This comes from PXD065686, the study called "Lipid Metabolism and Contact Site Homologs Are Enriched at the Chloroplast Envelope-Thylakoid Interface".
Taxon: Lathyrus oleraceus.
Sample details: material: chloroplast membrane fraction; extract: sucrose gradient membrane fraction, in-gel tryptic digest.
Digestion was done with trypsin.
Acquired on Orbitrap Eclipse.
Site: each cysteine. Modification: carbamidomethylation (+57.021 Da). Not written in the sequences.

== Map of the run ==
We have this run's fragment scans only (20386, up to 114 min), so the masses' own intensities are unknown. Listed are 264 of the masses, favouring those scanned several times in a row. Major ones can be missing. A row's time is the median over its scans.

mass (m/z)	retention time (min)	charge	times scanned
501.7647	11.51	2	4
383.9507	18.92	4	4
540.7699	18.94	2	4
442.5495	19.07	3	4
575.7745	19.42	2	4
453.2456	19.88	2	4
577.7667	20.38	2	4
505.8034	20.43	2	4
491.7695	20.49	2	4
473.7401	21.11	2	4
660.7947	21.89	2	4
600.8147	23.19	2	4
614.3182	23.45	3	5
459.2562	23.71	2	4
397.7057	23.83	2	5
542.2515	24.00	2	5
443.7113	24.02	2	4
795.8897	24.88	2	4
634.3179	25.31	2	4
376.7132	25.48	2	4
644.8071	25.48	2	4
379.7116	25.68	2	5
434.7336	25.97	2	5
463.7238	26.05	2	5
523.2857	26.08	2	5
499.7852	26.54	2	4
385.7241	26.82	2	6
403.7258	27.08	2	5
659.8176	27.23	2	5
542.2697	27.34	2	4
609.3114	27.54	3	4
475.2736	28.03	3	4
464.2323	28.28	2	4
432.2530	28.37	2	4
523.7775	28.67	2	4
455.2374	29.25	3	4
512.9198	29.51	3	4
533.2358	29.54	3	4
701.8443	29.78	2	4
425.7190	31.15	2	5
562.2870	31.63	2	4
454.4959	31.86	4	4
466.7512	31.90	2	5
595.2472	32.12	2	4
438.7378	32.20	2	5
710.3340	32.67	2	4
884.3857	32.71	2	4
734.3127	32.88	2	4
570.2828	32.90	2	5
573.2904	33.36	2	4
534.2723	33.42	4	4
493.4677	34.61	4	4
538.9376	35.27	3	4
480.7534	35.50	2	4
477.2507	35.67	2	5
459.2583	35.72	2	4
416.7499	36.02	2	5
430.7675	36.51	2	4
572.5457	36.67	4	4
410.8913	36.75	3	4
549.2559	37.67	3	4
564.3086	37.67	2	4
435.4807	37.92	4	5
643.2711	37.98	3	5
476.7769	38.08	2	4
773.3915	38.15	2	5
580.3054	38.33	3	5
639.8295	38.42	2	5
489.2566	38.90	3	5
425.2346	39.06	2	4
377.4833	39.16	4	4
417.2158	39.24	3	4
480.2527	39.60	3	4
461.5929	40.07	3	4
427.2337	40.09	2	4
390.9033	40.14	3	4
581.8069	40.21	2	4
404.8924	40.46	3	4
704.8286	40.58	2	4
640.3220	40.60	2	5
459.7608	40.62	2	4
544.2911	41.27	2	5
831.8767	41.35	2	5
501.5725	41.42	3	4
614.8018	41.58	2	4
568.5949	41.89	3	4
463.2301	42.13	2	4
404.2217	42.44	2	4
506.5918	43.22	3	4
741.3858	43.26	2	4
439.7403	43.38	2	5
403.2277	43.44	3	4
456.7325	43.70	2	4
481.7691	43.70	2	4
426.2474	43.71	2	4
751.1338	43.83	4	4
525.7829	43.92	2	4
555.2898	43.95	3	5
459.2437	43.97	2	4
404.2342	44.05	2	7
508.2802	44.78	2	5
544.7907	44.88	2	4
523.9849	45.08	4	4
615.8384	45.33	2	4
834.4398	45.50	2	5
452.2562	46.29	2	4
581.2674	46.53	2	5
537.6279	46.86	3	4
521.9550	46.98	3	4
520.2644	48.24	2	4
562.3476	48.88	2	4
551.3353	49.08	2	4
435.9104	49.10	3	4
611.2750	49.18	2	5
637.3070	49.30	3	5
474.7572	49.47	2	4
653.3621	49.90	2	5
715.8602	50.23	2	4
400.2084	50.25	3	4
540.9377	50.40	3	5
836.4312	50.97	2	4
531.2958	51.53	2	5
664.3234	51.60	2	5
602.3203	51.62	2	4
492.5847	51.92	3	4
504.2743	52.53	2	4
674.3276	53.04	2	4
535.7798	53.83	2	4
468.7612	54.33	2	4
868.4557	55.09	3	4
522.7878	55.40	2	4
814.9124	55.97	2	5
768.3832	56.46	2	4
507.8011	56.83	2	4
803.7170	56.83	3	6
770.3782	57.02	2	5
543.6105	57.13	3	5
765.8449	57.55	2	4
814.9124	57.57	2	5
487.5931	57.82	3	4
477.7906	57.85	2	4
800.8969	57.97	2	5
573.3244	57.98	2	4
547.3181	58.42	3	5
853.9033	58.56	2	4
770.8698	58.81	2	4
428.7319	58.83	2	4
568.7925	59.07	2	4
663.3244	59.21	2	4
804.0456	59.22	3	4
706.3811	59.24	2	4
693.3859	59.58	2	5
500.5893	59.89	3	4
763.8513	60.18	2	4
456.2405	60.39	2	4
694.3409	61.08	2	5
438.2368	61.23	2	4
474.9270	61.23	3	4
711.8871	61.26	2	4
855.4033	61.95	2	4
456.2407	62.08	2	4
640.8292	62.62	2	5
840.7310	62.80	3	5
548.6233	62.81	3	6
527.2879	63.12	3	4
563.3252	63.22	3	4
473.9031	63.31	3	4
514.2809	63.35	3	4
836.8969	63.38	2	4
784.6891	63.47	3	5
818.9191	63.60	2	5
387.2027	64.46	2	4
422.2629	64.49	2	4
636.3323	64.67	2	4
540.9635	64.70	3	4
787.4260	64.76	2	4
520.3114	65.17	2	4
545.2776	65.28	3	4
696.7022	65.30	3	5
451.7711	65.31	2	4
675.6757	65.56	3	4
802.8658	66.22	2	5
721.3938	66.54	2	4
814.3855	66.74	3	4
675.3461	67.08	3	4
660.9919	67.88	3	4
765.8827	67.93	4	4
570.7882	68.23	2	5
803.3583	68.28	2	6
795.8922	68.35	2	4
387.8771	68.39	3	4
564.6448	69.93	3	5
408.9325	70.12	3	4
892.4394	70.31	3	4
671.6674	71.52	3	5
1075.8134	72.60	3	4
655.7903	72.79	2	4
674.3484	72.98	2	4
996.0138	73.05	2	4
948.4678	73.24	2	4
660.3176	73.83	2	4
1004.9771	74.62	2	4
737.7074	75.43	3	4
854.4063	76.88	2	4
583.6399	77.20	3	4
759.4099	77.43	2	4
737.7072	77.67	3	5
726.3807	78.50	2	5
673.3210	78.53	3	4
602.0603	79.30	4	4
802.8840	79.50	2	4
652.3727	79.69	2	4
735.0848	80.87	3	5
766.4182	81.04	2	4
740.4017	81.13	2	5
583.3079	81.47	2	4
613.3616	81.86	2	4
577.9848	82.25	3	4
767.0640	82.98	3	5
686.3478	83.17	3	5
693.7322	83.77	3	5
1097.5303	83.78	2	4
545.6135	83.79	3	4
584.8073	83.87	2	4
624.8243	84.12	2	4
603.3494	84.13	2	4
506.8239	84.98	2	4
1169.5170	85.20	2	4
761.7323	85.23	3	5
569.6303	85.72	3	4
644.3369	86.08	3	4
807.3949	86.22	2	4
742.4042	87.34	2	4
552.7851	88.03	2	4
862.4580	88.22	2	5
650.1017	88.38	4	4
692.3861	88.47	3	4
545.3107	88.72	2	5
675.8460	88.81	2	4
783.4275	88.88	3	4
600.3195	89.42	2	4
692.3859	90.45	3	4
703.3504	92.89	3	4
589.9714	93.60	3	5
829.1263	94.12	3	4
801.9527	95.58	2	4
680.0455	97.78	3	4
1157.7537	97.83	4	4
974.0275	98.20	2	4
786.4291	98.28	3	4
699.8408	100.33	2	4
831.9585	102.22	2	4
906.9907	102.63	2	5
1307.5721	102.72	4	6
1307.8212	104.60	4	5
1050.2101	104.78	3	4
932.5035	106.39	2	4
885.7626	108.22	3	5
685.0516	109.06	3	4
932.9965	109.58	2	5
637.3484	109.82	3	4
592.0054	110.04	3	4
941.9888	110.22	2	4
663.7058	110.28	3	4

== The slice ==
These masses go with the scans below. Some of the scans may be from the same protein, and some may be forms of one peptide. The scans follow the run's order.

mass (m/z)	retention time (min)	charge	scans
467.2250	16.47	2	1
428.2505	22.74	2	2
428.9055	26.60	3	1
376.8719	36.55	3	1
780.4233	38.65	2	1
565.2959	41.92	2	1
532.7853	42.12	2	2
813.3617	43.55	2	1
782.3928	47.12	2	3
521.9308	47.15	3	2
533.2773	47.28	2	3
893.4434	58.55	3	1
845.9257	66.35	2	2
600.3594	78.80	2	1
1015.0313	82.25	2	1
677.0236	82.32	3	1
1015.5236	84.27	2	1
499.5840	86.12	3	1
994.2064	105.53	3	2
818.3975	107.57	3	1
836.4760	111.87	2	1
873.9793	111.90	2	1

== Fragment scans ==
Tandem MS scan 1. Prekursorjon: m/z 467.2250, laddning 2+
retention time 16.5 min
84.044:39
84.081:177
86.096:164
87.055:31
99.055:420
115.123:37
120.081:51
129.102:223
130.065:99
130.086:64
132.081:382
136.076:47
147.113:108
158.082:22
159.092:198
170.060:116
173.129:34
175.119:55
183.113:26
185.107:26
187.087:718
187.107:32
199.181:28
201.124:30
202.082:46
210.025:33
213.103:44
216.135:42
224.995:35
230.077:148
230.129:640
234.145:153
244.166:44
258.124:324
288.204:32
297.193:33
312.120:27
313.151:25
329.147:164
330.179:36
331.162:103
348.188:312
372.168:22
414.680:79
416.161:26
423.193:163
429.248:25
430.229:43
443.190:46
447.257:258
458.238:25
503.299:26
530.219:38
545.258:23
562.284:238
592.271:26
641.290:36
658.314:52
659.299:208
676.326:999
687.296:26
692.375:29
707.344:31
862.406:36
Plausible peptides:
1. AWNDVNSK (prob. 99%)
Ions assigned:
84.081: imm. K-NH3
87.055: imm. N
129.102: y1-H2O
130.086: y1-NH3
147.113: y1
159.092: imm. W
202.082: internal NS
216.135: y2-H2O
230.077: internal ND
230.129: a2
234.145: y2
258.124: b2
329.147: internal NDV
330.179: y3-H2O
331.162: y3-NH3
348.188: y3
372.168: b3
423.193: y7-NH3²⁺
429.248: y4-H2O
430.229: y4-NH3
443.190: internal NDVN
447.257: y4
545.258: y5-NH3
562.284: y5
658.314: y6-H2O
659.299: y6-NH3
676.326: y6
862.406: y7

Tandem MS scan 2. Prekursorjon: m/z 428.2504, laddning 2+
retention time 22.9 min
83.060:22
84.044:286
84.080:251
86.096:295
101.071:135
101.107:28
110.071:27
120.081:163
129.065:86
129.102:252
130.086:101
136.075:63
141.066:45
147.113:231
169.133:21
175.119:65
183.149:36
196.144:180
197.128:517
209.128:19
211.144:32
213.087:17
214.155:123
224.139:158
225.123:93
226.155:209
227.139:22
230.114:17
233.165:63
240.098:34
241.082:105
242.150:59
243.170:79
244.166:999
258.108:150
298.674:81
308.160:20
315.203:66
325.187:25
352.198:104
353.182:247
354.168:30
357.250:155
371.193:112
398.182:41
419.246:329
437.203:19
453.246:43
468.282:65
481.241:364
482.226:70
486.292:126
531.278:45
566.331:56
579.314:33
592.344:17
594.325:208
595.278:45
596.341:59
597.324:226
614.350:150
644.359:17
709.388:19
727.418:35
Plausible peptides:
1. QLQELPK (prob. 99%)
Ions assigned:
84.044: imm. E-H2O
84.080: imm. K-NH3
86.096: imm. L/I
101.071: a1
101.107: imm. K
129.102: y1-H2O
130.086: y1-NH3
147.113: y1
183.149: internal LP-CO
211.144: internal LP
214.155: a2
224.139: b2-H2O
225.123: b2-NH3
226.155: y2-H2O
227.139: y2-NH3
230.114: internal QE-CO
240.098: internal QE-H2O
242.150: b2
244.166: y2
258.108: internal QE
298.674: y5-H2O²⁺
352.198: b3-H2O
353.182: b3-NH3
357.250: y3
371.193: internal LQE
419.246: p-H2O²⁺
468.282: y4-H2O
481.241: b4-H2O
482.226: b4-NH3
486.292: y4
594.325: b5-H2O
596.341: y5-H2O
597.324: y5-NH3
614.350: y5
709.388: b6

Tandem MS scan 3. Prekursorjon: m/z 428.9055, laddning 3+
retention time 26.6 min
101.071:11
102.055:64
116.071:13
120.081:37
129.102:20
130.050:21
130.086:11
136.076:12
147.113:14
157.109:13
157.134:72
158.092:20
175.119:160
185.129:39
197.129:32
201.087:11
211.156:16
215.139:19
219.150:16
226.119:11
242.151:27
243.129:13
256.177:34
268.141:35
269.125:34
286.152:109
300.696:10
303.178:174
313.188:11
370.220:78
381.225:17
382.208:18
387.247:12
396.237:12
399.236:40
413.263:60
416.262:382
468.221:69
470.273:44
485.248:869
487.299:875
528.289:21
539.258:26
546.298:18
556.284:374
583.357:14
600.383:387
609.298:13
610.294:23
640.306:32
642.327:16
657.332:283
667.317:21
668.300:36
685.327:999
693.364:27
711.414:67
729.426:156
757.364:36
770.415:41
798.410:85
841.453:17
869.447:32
Plausible peptides:
1. RVNDAEIALQR (prob. 99%)
Ions assigned:
101.071: imm. Q
102.055: imm. E
120.081: b2-NH3²⁺
157.109: y1-H2O
157.134: internal IA-CO
158.092: y1-NH3
175.119: y1
185.129: internal IA
201.087: internal AE
242.151: internal LQ
243.129: b4²⁺
256.177: b2
286.152: y2-NH3
300.696: y5²⁺
303.178: y2
313.188: internal ALQ
370.220: b3
399.236: y3-NH3
416.262: y3
468.221: b4-NH3
470.273: y4-NH3
485.248: b4
487.299: y4
528.289: a5
539.258: b5-NH3
556.284: b5
583.357: y5-NH3
600.383: y5
657.332: a6
667.317: b6-H2O
668.300: b6-NH3
685.327: b6
711.414: y6-H2O
729.426: y6
770.415: a7
798.410: b7
841.453: a8
869.447: b8

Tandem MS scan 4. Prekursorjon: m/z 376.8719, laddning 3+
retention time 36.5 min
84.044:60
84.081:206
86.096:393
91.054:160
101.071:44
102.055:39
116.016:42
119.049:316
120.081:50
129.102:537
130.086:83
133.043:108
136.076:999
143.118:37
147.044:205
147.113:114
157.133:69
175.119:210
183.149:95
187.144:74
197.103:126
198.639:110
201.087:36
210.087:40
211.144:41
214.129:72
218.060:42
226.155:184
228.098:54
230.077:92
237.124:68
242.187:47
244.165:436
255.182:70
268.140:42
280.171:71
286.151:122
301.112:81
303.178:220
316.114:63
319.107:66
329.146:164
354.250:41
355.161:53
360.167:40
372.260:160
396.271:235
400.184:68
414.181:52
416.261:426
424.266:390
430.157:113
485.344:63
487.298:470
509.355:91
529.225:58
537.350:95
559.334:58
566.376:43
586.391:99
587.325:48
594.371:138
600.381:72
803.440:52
Compared with scan 3, the neutral mass is about 156.10 Da lighter. Shared peaks include scan 3's y1, y2, y3, y4 and y5. Shifted by that mass: scan 3's b4 to 329.146 (b3 here), b5 to 400.184 (b4 here), b6 to 529.225 (b5 here).
Plausible peptides:
1. VNDAEIALQR (prob. 99%)
Ions assigned:
84.044: imm. E-H2O
86.096: imm. L/I
101.071: imm. Q
102.055: imm. E
175.119: y1
286.151: y2-NH3
301.112: internal NDA
303.178: y2
316.114: internal DAE
329.146: b3
400.184: b4
416.261: y3
430.157: internal NDAE
487.298: y4
529.225: b5
600.381: y5

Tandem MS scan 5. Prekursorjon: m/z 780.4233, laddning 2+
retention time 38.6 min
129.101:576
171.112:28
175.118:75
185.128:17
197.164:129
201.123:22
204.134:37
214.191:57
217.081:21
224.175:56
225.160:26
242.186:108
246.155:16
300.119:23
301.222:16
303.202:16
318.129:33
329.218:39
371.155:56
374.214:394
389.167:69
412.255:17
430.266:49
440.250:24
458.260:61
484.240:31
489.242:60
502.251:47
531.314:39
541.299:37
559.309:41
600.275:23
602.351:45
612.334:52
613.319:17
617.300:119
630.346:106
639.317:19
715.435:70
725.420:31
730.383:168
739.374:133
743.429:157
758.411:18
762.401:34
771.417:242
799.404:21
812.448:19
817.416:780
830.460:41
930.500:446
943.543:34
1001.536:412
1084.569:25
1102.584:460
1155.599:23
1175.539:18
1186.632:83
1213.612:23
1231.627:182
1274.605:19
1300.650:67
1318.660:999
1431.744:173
Plausible peptides:
1. KISETAISLQDGAAR (prob. 99%)
Ions assigned:
175.118: y1
185.128: internal AI
201.123: internal IS
214.191: a2
217.081: internal SE
224.175: b2-H2O
225.160: b2-NH3
242.186: b2
246.155: y2
300.119: internal SET-H2O
301.222: a3
318.129: internal SET
329.218: b3
374.214: y4
389.167: internal SETA
430.266: a4
440.250: b4-H2O
458.260: b4
489.242: y5
531.314: a5
541.299: b5-H2O
559.309: b5
600.275: y6-NH3
602.351: a6
612.334: b6-H2O
613.319: b6-NH3
617.300: y6
630.346: b6
715.435: a7
725.420: b7-H2O
730.383: y7
743.429: b7
771.417: p-H2O²⁺
799.404: y8-H2O
812.448: b8-H2O
817.416: y8
830.460: b8
930.500: y9
943.543: b9
1001.536: y10
1084.569: y11-H2O
1102.584: y11
1186.632: b11
1213.612: y12-H2O
1231.627: y12
1300.650: y13-H2O
1318.660: y13
1431.744: y14

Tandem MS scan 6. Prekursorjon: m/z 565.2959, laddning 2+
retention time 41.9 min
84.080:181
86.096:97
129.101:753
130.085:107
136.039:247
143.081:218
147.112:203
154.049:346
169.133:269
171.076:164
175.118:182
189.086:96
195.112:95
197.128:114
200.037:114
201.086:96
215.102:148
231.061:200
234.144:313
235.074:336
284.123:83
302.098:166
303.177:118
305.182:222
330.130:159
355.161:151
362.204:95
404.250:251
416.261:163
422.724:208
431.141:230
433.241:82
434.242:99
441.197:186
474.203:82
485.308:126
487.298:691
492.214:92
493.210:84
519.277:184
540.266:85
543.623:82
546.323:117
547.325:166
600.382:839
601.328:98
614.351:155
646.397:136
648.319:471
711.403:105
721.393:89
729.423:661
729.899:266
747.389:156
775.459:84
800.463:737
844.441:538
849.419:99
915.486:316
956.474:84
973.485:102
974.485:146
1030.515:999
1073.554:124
Compared with scan 4, this peptide measures about 0.98 Da heavier. Recurring here: scan 4's y1, y2, y3, y4 and y5. Moved by the same mass: that scan's b3 to 330.130.
Plausible peptides:
1. VN(deam)DAEIALQR (prob. 99%)
Ions assigned:
86.096: imm. L/I
175.118: y1
215.102: b2
302.098: internal N(deam)DA
303.177: y2
330.130: b3
416.261: y3
431.141: internal N(deam)DAE
487.298: y4
600.382: y5
729.423: y6
800.463: y7
915.486: y8
1030.515: y9

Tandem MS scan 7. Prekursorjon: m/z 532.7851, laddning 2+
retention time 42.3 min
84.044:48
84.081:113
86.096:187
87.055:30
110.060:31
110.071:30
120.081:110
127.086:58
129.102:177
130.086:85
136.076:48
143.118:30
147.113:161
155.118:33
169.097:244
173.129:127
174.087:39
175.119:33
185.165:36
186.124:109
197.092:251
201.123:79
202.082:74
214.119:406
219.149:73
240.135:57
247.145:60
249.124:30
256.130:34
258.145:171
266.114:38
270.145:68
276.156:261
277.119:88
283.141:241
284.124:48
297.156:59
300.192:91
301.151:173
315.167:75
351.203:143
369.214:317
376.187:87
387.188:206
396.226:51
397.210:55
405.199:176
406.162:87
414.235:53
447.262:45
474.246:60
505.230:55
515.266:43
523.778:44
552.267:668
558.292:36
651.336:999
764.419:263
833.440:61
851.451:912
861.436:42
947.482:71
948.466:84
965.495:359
Plausible peptides:
1. VNSIVFEEK (prob. 99%)
Ions assigned:
84.044: imm. E-H2O
84.081: imm. K-NH3
86.096: imm. L/I
87.055: imm. N
120.081: imm. F
129.102: y1-H2O
130.086: y1-NH3
147.113: y1
173.129: internal SI-CO
174.087: internal NS-CO
186.124: a2
197.092: b2-NH3
201.123: internal SI
202.082: internal NS
214.119: b2
219.149: internal VF-CO
247.145: internal VF
249.124: internal FE-CO
258.145: y2-H2O
276.156: y2
277.119: internal FE
283.141: b3-H2O
284.124: b3-NH3
297.156: internal NSI-H2O
300.192: internal SIV
301.151: b3
315.167: internal NSI
376.187: internal VFE
387.188: y3-H2O
396.226: b4-H2O
397.210: b4-NH3
405.199: y3
406.162: internal FEE
414.235: b4
447.262: internal SIVF
474.246: y8-H2O²⁺
505.230: internal VFEE
523.778: p-H2O²⁺
552.267: y4
651.336: y5
764.419: y6
833.440: y7-H2O
851.451: y7
947.482: y8-H2O
948.466: y8-NH3
965.495: y8

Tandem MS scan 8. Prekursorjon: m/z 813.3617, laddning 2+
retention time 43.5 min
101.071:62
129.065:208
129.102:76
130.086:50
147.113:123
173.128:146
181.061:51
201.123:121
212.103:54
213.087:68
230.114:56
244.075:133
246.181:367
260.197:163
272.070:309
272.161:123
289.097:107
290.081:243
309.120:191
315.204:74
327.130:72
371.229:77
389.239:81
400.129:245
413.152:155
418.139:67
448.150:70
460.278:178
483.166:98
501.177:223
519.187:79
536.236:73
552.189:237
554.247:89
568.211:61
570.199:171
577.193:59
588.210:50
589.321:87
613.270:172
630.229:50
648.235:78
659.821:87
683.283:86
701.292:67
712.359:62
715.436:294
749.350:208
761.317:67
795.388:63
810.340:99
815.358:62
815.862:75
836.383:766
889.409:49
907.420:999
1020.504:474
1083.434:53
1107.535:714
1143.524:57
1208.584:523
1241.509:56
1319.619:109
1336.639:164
Plausible peptides:
1. ECQTSLASCEAELK (prob. 99%)
Ions assigned:
101.071: imm. Q
129.102: y1-H2O
130.086: y1-NH3
147.113: y1
173.128: internal SL-CO
201.123: internal SL
212.103: internal QT-H2O
230.114: internal QT
260.197: y2
272.070: b2-H2O
272.161: internal SLA
289.097: internal CQ
290.081: b2
371.229: y3-H2O
389.239: y3
400.129: b3-H2O
418.139: b3
448.150: internal ASCE
460.278: y4
501.177: b4-H2O
519.187: b4
588.210: b5-H2O
589.321: y5
659.821: y12-H2O²⁺
701.292: b6-H2O
749.350: y6
836.383: y7
889.409: y8-H2O
907.420: y8
1020.504: y9
1107.535: y10
1208.584: y11
1319.619: y12-NH3
1336.639: y12

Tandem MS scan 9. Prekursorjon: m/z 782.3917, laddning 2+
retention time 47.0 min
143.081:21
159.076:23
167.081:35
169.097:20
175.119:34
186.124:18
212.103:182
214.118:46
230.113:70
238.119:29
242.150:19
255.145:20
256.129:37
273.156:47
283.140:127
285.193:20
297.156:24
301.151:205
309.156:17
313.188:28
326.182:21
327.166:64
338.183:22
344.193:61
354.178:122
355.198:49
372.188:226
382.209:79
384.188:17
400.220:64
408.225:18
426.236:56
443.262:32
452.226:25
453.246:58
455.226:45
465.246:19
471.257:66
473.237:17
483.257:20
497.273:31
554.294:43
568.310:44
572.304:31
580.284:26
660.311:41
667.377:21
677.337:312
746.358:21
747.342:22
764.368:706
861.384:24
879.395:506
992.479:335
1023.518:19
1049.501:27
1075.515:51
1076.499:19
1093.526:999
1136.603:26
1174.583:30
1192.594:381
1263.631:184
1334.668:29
Plausible peptides:
1. ASAAAVTLDSPGANYR (prob. 99%)
Ions assigned:
143.081: internal AA
159.076: b2
175.119: y1
212.103: b3-H2O
214.118: internal AAA
230.113: b3
242.150: internal AAV
273.156: a4
283.140: b4-H2O
301.151: b4
313.188: internal AAAV
338.183: y2
344.193: a5
354.178: b5-H2O
372.188: b5
443.262: a6
452.226: y3
453.246: b6-H2O
471.257: b6
554.294: b7-H2O
572.304: b7
580.284: y5
660.311: y6-NH3
667.377: b8-H2O
677.337: y6
746.358: y7-H2O
747.342: y7-NH3
764.368: y7
861.384: y8-H2O
879.395: y8
992.479: y9
1023.518: b12-H2O
1075.515: y10-H2O
1076.499: y10-NH3
1093.526: y10
1174.583: y11-H2O
1192.594: y11
1263.631: y12
1334.668: y13

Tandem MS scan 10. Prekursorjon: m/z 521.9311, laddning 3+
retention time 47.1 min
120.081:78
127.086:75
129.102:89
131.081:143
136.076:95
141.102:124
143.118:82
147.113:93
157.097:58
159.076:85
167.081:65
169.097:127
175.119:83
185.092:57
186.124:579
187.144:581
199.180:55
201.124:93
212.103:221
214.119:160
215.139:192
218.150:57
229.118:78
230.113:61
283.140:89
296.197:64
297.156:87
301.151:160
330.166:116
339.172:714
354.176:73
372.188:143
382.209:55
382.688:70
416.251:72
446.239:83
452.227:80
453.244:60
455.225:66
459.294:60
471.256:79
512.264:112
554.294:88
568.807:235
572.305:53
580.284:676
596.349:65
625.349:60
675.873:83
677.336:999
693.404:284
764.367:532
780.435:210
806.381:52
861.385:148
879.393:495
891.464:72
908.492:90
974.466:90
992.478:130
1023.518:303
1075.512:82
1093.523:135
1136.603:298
Same neutral mass as scan 9, at another charge and at about the same time. Recurring here: that scan's y1, y3, y5, y6, y7, y8, y9 and y10.
Plausible peptides:
1. ASAAAVTLDSPGANYR (prob. 99%)
Ions assigned:
131.081: a2
136.076: imm. Y
157.097: internal SP-CO
159.076: b2
167.081: internal SP-H2O
175.119: y1
185.092: internal SP
187.144: internal TL-CO
201.124: internal VT
212.103: b3-H2O
215.139: internal TL
229.118: internal LD
230.113: b3
283.140: b4-H2O
301.151: b4
330.166: internal TLD
339.172: y6²⁺
354.176: b5-H2O
372.188: b5
382.688: y7²⁺
452.227: y3
453.244: b6-H2O
471.256: b6
554.294: b7-H2O
572.305: b7
580.284: y5
677.336: y6
764.367: y7
861.385: y8-H2O
879.393: y8
974.466: y9-H2O
992.478: y9
1023.518: b12-H2O
1075.512: y10-H2O
1093.523: y10
Further peaks fit a co-eluting peptide: NVTILDQSPHQLAK, charge 3, m/z 521.95; its peaks: y1 147.113, b2 214.119, y2 218.150, y4 459.294, y5 596.349, y6 693.404, y7 780.435, y8 908.492, y10 1136.603

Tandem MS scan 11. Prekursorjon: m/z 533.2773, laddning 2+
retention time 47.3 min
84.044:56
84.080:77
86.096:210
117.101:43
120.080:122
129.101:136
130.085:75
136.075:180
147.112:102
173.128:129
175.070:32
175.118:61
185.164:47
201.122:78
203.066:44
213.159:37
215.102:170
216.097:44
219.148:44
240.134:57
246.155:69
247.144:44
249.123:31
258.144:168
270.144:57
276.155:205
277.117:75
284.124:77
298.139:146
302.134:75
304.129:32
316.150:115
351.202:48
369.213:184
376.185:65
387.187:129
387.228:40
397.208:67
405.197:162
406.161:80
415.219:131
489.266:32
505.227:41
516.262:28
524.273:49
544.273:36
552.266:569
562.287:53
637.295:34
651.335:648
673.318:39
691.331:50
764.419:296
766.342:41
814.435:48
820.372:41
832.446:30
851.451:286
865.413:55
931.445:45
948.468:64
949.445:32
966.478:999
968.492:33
Against scan 7, the neutral mass is about 0.98 Da heavier. The peaks in common include that scan's y1, y2, y3, y4, y5, y6 and y7. Shifted by that mass: that scan's b2 to 215.102, b3 to 302.134, b4 to 415.219, y8 to 966.478.
Plausible peptides:
1. VN(deam)SIVFEEK (prob. 99%)
Ions assigned:
84.044: imm. E-H2O
84.080: imm. K-NH3
86.096: imm. L/I
120.080: imm. F
129.101: y1-H2O
130.085: y1-NH3
147.112: y1
173.128: internal SI-CO
175.070: internal N(deam)S-CO
185.164: internal IV-CO
201.122: internal SI
203.066: internal N(deam)S
213.159: internal IV
215.102: b2
219.148: internal VF-CO
247.144: internal VF
249.123: internal FE-CO
258.144: y2-H2O
276.155: y2
277.117: internal FE
284.124: b3-H2O
298.139: internal N(deam)SI-H2O
302.134: b3
316.150: internal N(deam)SI
376.185: internal VFE
387.187: y3-H2O
397.208: b4-H2O
405.197: y3
406.161: internal FEE
415.219: b4
505.227: internal VFEE
524.273: p-H2O²⁺
552.266: y4
651.335: y5
764.419: y6
851.451: y7
948.468: y8-H2O
949.445: y8-NH3
966.478: y8

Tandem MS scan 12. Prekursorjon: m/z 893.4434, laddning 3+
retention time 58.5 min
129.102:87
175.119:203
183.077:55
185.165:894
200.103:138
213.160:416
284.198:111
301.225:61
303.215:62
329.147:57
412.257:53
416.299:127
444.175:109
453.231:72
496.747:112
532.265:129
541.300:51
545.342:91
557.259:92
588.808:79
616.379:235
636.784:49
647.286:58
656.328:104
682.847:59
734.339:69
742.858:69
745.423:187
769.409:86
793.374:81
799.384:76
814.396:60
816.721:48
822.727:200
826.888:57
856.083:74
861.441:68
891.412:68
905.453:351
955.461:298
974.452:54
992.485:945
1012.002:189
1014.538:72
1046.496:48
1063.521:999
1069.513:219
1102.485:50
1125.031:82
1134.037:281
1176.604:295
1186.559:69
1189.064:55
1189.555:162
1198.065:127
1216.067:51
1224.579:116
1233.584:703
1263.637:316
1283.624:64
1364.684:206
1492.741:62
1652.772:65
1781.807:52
Plausible peptides:
1. LVAQEDIKECQTSLASCEAELKR (prob. 99%)
Ions assigned:
175.119: y1
185.165: a2
200.103: internal AQ
213.160: b2
284.198: b3
303.215: y2
329.147: internal AQE
412.257: b4
416.299: y3
444.175: internal AQED
453.231: y7²⁺
496.747: y8²⁺
532.265: y9²⁺
541.300: b5
545.342: y4
588.808: y10²⁺
616.379: y5
656.328: b6
682.847: y12²⁺
742.858: b13-H2O²⁺
745.423: y6
769.409: b7
822.727: y21³⁺
826.888: y14²⁺
891.412: y15²⁺
905.453: y7
955.461: y16²⁺
992.485: y8
1012.002: y17²⁺
1046.496: y9-NH3
1063.521: y9
1069.513: y18²⁺
1125.031: y19-H2O²⁺
1134.037: y19²⁺
1176.604: y10
1189.064: y20-H2O²⁺
1189.555: y20-NH3²⁺
1198.065: y20²⁺
1224.579: y21-H2O²⁺
1233.584: y21²⁺
1263.637: y11
1364.684: y12
1492.741: y13
1652.772: y14
1781.807: y15

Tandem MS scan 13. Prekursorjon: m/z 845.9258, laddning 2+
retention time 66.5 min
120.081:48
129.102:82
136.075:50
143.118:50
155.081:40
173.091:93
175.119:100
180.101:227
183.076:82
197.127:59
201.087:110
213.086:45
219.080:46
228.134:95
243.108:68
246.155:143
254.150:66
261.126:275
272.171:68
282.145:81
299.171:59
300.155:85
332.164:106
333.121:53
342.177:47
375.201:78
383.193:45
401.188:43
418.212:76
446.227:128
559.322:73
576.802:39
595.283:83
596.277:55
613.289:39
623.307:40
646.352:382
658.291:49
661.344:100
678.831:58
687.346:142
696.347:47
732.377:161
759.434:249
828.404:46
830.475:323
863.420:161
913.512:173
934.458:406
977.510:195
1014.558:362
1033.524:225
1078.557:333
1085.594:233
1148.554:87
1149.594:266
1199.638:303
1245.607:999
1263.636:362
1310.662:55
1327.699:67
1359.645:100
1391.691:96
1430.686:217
Plausible peptides:
1. EAVQNATM(ox)ALSLAEAR (prob. 99%)
Ions assigned:
173.091: a2
175.119: y1
183.076: b2-H2O
201.087: b2
219.080: internal M(ox)A
228.134: internal VQ
243.108: internal QN
246.155: y2
282.145: b3-H2O
299.171: internal AVQ
300.155: b3
332.164: internal M(ox)AL
342.177: internal VQN
375.201: y3
559.322: y5
595.283: b6-H2O
613.289: b6
623.307: y12-H2O²⁺
646.352: y6
687.346: y13-H2O²⁺
696.347: y13²⁺
759.434: y7
830.475: y8
913.512: y9-CH4SO
977.510: y9
1014.558: y10-CH4SO
1078.557: y10
1085.594: y11-CH4SO
1149.594: y11
1199.638: y12-CH4SO
1245.607: b12
1263.636: y12
1327.699: y13-CH4SO
1391.691: y13

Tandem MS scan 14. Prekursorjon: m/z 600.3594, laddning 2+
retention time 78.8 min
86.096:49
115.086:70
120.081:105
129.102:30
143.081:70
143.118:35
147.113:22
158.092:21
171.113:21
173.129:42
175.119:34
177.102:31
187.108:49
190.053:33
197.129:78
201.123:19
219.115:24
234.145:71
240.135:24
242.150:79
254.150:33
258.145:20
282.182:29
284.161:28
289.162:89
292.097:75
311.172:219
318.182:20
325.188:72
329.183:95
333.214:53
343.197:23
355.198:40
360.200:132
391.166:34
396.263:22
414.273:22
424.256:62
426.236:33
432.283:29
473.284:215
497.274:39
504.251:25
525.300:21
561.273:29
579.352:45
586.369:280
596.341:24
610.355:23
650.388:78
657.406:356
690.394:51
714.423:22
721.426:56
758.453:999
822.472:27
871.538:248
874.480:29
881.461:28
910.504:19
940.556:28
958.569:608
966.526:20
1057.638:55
Plausible peptides:
1. AAVSITAIIAGGR (prob. 99%)
Ions assigned:
86.096: imm. L/I
115.086: a2
143.081: b2
143.118: internal AV-CO
158.092: y1-NH3
171.113: internal AV
173.129: internal SI-CO
175.119: y1
187.108: internal VS
201.123: internal SI
240.135: internal AVS-H2O
242.150: b3
258.145: internal AVS
289.162: y3
311.172: b4-H2O
329.183: b4
360.200: y4
424.256: b5-H2O
473.284: y5
525.300: b6-H2O
586.369: y6
596.341: b7-H2O
657.406: y7
758.453: y8
871.538: y9
940.556: y10-H2O
958.569: y10
1057.638: y11

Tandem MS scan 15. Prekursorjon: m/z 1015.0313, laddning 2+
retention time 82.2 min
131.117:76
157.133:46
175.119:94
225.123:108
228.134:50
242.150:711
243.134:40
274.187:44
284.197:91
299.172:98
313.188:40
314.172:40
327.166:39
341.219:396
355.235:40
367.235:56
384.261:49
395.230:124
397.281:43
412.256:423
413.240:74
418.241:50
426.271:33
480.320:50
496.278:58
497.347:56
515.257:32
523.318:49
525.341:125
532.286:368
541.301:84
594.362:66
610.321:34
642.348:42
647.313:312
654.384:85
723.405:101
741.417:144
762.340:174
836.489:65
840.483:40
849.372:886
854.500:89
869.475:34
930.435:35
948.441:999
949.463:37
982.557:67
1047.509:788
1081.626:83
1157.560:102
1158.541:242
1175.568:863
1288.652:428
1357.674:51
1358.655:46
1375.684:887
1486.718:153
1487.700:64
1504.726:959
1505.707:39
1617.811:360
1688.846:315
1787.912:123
Plausible peptides:
1. LQVAIESLQVVSDDNGSVR (prob. 99%)
Ions assigned:
175.119: y1
225.123: b2-NH3
228.134: internal QV
242.150: b2
243.134: internal IE
274.187: y2
284.197: internal VAI
299.172: internal QVA
314.172: internal AIE
341.219: b3
384.261: a4
395.230: b4-NH3
412.256: b4
413.240: internal VAIE
418.241: y4
497.347: a5
515.257: y5-NH3
525.341: b5
532.286: y5
647.313: y6
654.384: b6
723.405: b7-H2O
741.417: b7
762.340: y7
836.489: b8-H2O
849.372: y8
854.500: b8
930.435: y9-H2O
948.441: y9
982.557: b9
1047.509: y10
1081.626: b10
1157.560: y11-H2O
1158.541: y11-NH3
1175.568: y11
1288.652: y12
1357.674: y13-H2O
1358.655: y13-NH3
1375.684: y13
1486.718: y14-H2O
1487.700: y14-NH3
1504.726: y14
1617.811: y15
1688.846: y16
1787.912: y17

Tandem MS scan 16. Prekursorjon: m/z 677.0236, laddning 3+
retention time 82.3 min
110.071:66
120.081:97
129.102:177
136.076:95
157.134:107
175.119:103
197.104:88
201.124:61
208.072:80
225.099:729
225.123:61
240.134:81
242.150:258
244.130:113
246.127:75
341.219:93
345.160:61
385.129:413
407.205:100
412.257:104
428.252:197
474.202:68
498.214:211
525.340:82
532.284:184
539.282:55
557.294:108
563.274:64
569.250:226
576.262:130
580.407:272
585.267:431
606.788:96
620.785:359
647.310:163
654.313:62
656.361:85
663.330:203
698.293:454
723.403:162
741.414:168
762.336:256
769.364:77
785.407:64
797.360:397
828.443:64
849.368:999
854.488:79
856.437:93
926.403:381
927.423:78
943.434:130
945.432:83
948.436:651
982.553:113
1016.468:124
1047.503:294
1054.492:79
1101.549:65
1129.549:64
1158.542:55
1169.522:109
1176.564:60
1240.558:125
Same neutral mass as scan 15, in a different charge state and at about the same time. The peaks in common include scan 15's b9, y1, y5, y6, y7, y8, y9 and y10.
Plausible peptides:
1. LQVAIESLQVVSDDNGSVR (prob. 99%)
Ions assigned:
175.119: y1
225.123: b2-NH3
242.150: b2
244.130: internal GSV
341.219: b3
412.257: b4
428.252: internal SLQV
525.340: b5
532.284: y5
647.310: y6
723.403: b7-H2O
741.414: b7
762.336: y7
849.368: y8
854.488: b8
948.436: y9
982.553: b9
1047.503: y10
1158.542: y11-NH3

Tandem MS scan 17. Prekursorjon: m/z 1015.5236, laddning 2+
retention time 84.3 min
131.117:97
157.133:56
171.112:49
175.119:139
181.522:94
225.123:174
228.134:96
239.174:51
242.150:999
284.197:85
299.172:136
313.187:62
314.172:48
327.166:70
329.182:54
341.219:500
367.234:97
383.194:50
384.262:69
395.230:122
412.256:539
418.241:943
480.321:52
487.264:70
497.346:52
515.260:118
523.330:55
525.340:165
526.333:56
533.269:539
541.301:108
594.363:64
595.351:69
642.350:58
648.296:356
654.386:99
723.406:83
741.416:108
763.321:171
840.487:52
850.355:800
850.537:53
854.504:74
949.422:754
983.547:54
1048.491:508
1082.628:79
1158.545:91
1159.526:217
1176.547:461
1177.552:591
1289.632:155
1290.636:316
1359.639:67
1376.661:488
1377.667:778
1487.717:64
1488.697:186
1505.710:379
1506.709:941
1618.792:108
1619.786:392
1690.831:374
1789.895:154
Compared with scan 16, the neutral mass is about 0.98 Da heavier. The peaks in common include that scan's b2, b3, b4, b5, b7, b8 and y1. Moved by the same mass: scan 16's y5 to 533.269, y6 to 648.296, y7 to 763.321, y8 to 850.355, y9 to 949.422.
Plausible peptides:
1. LQVAIESLQVVSDDN(deam)GSVR (prob. 99%)
Ions assigned:
171.112: internal VA
175.119: y1
225.123: b2-NH3
228.134: internal QV
242.150: b2
284.197: internal VAI
299.172: internal QVA
314.172: internal AIE
329.182: internal SLQ
341.219: b3
384.262: a4
395.230: b4-NH3
412.256: b4
418.241: y4
497.346: a5
515.260: y5-H2O
525.340: b5
533.269: y5
648.296: y6
654.386: b6
723.406: b7-H2O
741.416: b7
763.321: y7
850.355: y8
854.504: b8
949.422: y9
1048.491: y10
1158.545: y11-H2O
1159.526: y11-NH3
1176.547: y11
1177.552: y11+i
1289.632: y12
1359.639: y13-NH3
1376.661: y13
1377.667: y13+i
1505.710: y14
1618.792: y15

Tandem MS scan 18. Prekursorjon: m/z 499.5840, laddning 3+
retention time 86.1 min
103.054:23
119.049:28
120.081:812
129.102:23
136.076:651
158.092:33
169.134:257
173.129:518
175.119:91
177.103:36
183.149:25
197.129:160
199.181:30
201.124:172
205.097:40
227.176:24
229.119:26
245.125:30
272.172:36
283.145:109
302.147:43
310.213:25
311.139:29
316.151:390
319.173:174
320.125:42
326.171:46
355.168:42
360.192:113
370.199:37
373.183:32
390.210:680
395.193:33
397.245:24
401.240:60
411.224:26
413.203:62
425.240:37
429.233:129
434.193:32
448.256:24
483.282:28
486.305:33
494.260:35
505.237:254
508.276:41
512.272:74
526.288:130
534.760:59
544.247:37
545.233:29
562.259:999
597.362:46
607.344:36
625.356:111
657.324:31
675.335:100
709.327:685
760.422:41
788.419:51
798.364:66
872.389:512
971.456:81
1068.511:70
Plausible peptides:
1. SLDLPVYFGDAGSR (prob. 99%)
Ions assigned:
120.081: imm. F
136.076: imm. Y
158.092: y1-NH3
169.134: internal PV-CO
173.129: a2
175.119: y1
177.103: internal FG-CO
197.129: internal PV
201.124: b2
205.097: internal FG
229.119: internal LD
245.125: y2-NH3
283.145: internal YF-CO
302.147: y3-NH3
310.213: internal LPV
311.139: internal YF
316.151: b3
319.173: y3
320.125: internal FGD
326.171: internal DLP
355.168: y7²⁺
360.192: internal PVY
373.183: y4-NH3
390.210: y4
401.240: a4
411.224: b4-H2O
425.240: internal DLPV
429.233: b4
505.237: y5
508.276: b5-H2O
526.288: b5
534.760: y10²⁺
544.247: y6-H2O
545.233: y6-NH3
562.259: y6
597.362: a6
607.344: b6-H2O
625.356: b6
709.327: y7
760.422: a7
788.419: b7
872.389: y8
971.456: y9
1068.511: y10

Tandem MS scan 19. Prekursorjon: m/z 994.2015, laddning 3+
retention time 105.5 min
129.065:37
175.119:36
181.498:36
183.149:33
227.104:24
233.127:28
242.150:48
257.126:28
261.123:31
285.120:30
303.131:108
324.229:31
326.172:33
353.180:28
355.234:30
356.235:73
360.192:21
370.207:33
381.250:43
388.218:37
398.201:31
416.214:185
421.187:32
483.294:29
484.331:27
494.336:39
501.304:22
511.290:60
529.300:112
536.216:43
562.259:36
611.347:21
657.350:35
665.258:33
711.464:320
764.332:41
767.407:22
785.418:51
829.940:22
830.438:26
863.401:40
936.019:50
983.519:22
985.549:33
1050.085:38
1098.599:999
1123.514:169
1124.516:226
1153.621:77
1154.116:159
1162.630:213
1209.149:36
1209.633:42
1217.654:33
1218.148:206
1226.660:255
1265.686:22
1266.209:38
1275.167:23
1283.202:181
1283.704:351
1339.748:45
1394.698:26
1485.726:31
Plausible peptides:
1. SSQLLQQPEVIVTTVEEVSSN(deam)ARPLVR (prob. 90%)
Ions assigned:
175.119: y1
227.104: internal PE
242.150: internal QL
257.126: internal QQ
285.120: b3-H2O
303.131: b3
326.172: internal PEV
355.234: internal QLL
356.235: y6²⁺
370.207: internal LQQ
388.218: a4
398.201: b4-H2O
416.214: b4
483.294: internal QLLQ
484.331: y4
501.304: a5
511.290: b5-H2O
529.300: b5
711.464: y6
767.407: b7-H2O
785.418: b7
829.940: y15²⁺
830.438: y15²⁺+i
936.019: y17²⁺
983.519: y9-NH3
985.549: y18²⁺
1050.085: y19²⁺
1098.599: y20²⁺
1153.621: y21-H2O²⁺
1154.116: y21-NH3²⁺
1162.630: y21²⁺
1217.654: y22-H2O²⁺
1218.148: y22-NH3²⁺
1226.660: y22²⁺
1283.202: y23²⁺
1283.704: y23²⁺+i
1339.748: y24²⁺

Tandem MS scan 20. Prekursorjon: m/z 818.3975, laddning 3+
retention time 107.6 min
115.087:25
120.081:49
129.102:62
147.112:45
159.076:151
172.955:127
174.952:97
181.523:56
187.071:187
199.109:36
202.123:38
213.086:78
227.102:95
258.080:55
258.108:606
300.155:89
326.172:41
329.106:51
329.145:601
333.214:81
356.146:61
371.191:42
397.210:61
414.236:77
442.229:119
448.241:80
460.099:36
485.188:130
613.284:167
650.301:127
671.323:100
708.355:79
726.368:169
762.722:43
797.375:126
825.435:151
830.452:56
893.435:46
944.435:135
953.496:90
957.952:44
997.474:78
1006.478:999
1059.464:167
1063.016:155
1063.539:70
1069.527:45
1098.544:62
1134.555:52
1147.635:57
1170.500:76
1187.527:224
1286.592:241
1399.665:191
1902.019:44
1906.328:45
Plausible peptides:
1. DAAALPEEEKLVQDFFSDDSVK (prob. 99%)
Ions assigned:
120.081: imm. F
129.102: y1-H2O
147.112: y1
159.076: a2
187.071: b2
199.109: internal PE-CO
227.102: internal PE
258.108: b3
329.145: b4
333.214: y3
356.146: internal PEE
414.236: a5
442.229: b5
448.241: y4
485.188: internal PEEE
613.284: internal PEEEK
650.301: y6
726.368: internal PEEEKL
797.375: b8
893.435: y15²⁺
944.435: y8
957.952: y16²⁺
997.474: y17-H2O²⁺
1006.478: y17²⁺
1059.464: y9
1063.016: y18²⁺
1098.544: y19²⁺
1170.500: y10-NH3
1187.527: y10
1286.592: y11
1399.665: y12

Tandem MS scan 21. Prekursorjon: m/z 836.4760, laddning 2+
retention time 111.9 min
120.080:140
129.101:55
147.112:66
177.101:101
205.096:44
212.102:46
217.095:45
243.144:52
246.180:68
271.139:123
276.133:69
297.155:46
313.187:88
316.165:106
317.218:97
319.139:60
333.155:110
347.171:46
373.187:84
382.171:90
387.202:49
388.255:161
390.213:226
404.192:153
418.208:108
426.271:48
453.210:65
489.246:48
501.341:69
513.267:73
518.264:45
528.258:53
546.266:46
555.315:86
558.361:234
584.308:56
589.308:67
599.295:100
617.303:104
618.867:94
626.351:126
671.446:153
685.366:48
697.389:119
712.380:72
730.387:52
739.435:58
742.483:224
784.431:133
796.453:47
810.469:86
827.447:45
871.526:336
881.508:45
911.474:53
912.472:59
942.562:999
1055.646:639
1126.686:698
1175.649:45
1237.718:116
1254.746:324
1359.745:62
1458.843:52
Plausible peptides:
1. GGVGFQAIAEALGLAAVK (prob. 99%)
Ions assigned:
120.080: imm. F
129.101: y1-H2O
147.112: y1
177.101: internal GF-CO
205.096: internal GF
243.144: a4
246.180: y2
271.139: b4
276.133: internal FQ
313.187: internal QAI
317.218: y3
333.155: internal GFQ
347.171: internal FQA
388.255: y4
390.213: a5
404.192: internal GFQA
418.208: b5
501.341: y5
528.258: b6-H2O
546.266: b6
558.361: y6
589.308: a7
599.295: b7-H2O
617.303: b7
618.867: y13-H2O²⁺
671.446: y7
712.380: b8-H2O
730.387: b8
742.483: y8
871.526: y9
942.562: y10
1055.646: y11
1126.686: y12
1237.718: y13-NH3
1254.746: y13
1458.843: y15

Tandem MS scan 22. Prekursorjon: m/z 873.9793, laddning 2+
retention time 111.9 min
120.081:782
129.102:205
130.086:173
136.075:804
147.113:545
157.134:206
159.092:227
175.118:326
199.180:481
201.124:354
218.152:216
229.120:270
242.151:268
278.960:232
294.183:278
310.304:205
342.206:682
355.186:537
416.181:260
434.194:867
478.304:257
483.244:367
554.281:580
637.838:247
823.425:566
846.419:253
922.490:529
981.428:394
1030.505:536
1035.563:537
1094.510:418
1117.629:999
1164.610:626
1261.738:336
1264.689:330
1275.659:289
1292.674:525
Plausible peptides:
1. LDIIQEIVSEEFIAK (prob. 99%)
Ions assigned:
120.081: imm. F
129.102: y1-H2O
130.086: y1-NH3
147.113: y1
201.124: a2
218.152: y2
229.120: b2
242.151: internal IQ
342.206: b3
478.304: y4
637.838: y11-H2O²⁺
823.425: y7
922.490: y8
1035.563: y9
1164.610: y10
1275.659: y11-NH3
1292.674: y11

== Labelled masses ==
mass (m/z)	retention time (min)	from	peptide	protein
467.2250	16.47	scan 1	AWNDVNSK	K(+) efflux antiporter 2 (A0A9D4XHX9)
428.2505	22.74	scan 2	QLQELPK	K(+) efflux antiporter 2 (A0A9D4XHX9)
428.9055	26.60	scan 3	RVNDAEIALQR	K(+) efflux antiporter 2 (A0A9D4XHX9)
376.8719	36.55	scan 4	VNDAEIALQR	K(+) efflux antiporter 2 (A0A9D4XHX9)
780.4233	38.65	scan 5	KISETAISLQDGAAR	K(+) efflux antiporter 2 (A0A9D4XHX9)
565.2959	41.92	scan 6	VN(deam)DAEIALQR	K(+) efflux antiporter 2 (A0A9D4XHX9)
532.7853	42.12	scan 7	VNSIVFEEK	K(+) efflux antiporter 2 (A0A9D4XHX9)
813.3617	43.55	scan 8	ECQTSLASCEAELK	K(+) efflux antiporter 2 (A0A9D4XHX9)
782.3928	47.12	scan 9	ASAAAVTLDSPGANYR	K(+) efflux antiporter 2 (A0A9D4XHX9)
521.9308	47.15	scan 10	ASAAAVTLDSPGANYR	K(+) efflux antiporter 2 (A0A9D4XHX9)
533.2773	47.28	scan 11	VN(deam)SIVFEEK	K(+) efflux antiporter 2 (A0A9D4XHX9)
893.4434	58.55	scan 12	LVAQEDIKECQTSLASCEAELKR	K(+) efflux antiporter 2 (A0A9D4XHX9)
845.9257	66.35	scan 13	EAVQNATM(ox)ALSLAEAR	K(+) efflux antiporter 2 (A0A9D4XHX9)
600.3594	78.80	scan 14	AAVSITAIIAGGR	K(+) efflux antiporter 2 (A0A9D4XHX9)
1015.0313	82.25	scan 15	LQVAIESLQVVSDDNGSVR	K(+) efflux antiporter 2 (A0A9D4XHX9)
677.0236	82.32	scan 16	LQVAIESLQVVSDDNGSVR	K(+) efflux antiporter 2 (A0A9D4XHX9)
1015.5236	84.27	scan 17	LQVAIESLQVVSDDN(deam)GSVR	K(+) efflux antiporter 2 (A0A9D4XHX9)
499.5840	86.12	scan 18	SLDLPVYFGDAGSR	K(+) efflux antiporter 2 (A0A9D4XHX9)
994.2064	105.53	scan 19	SSQLLQQPEVIVTTVEEVSSN(deam)ARPLVR	K(+) efflux antiporter 2 (A0A9D4XHX9)
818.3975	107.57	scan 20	DAAALPEEEKLVQDFFSDDSVK	K(+) efflux antiporter 2 (A0A9D4XHX9)
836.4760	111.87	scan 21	GGVGFQAIAEALGLAAVK	K(+) efflux antiporter 2 (A0A9D4XHX9)
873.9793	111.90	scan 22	LDIIQEIVSEEFIAK	K(+) efflux antiporter 2 (A0A9D4XHX9)

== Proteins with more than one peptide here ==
- Scans 1, 2, 3, 4, 5, 6, 7, 8, 9, 10, 11, 12, 13, 14, 15, 16, 17, 18, 19, 20, 21 and 22: 17 peptides of K(+) efflux antiporter 2 (KIW84_045189, A0A9D4XHX9). These scans cover residues 142-150, 153-225, 244-266, 319-329, 349-370, 521-554, 747-777, 1022-1035 and 1046-1061 of its 1171 residues.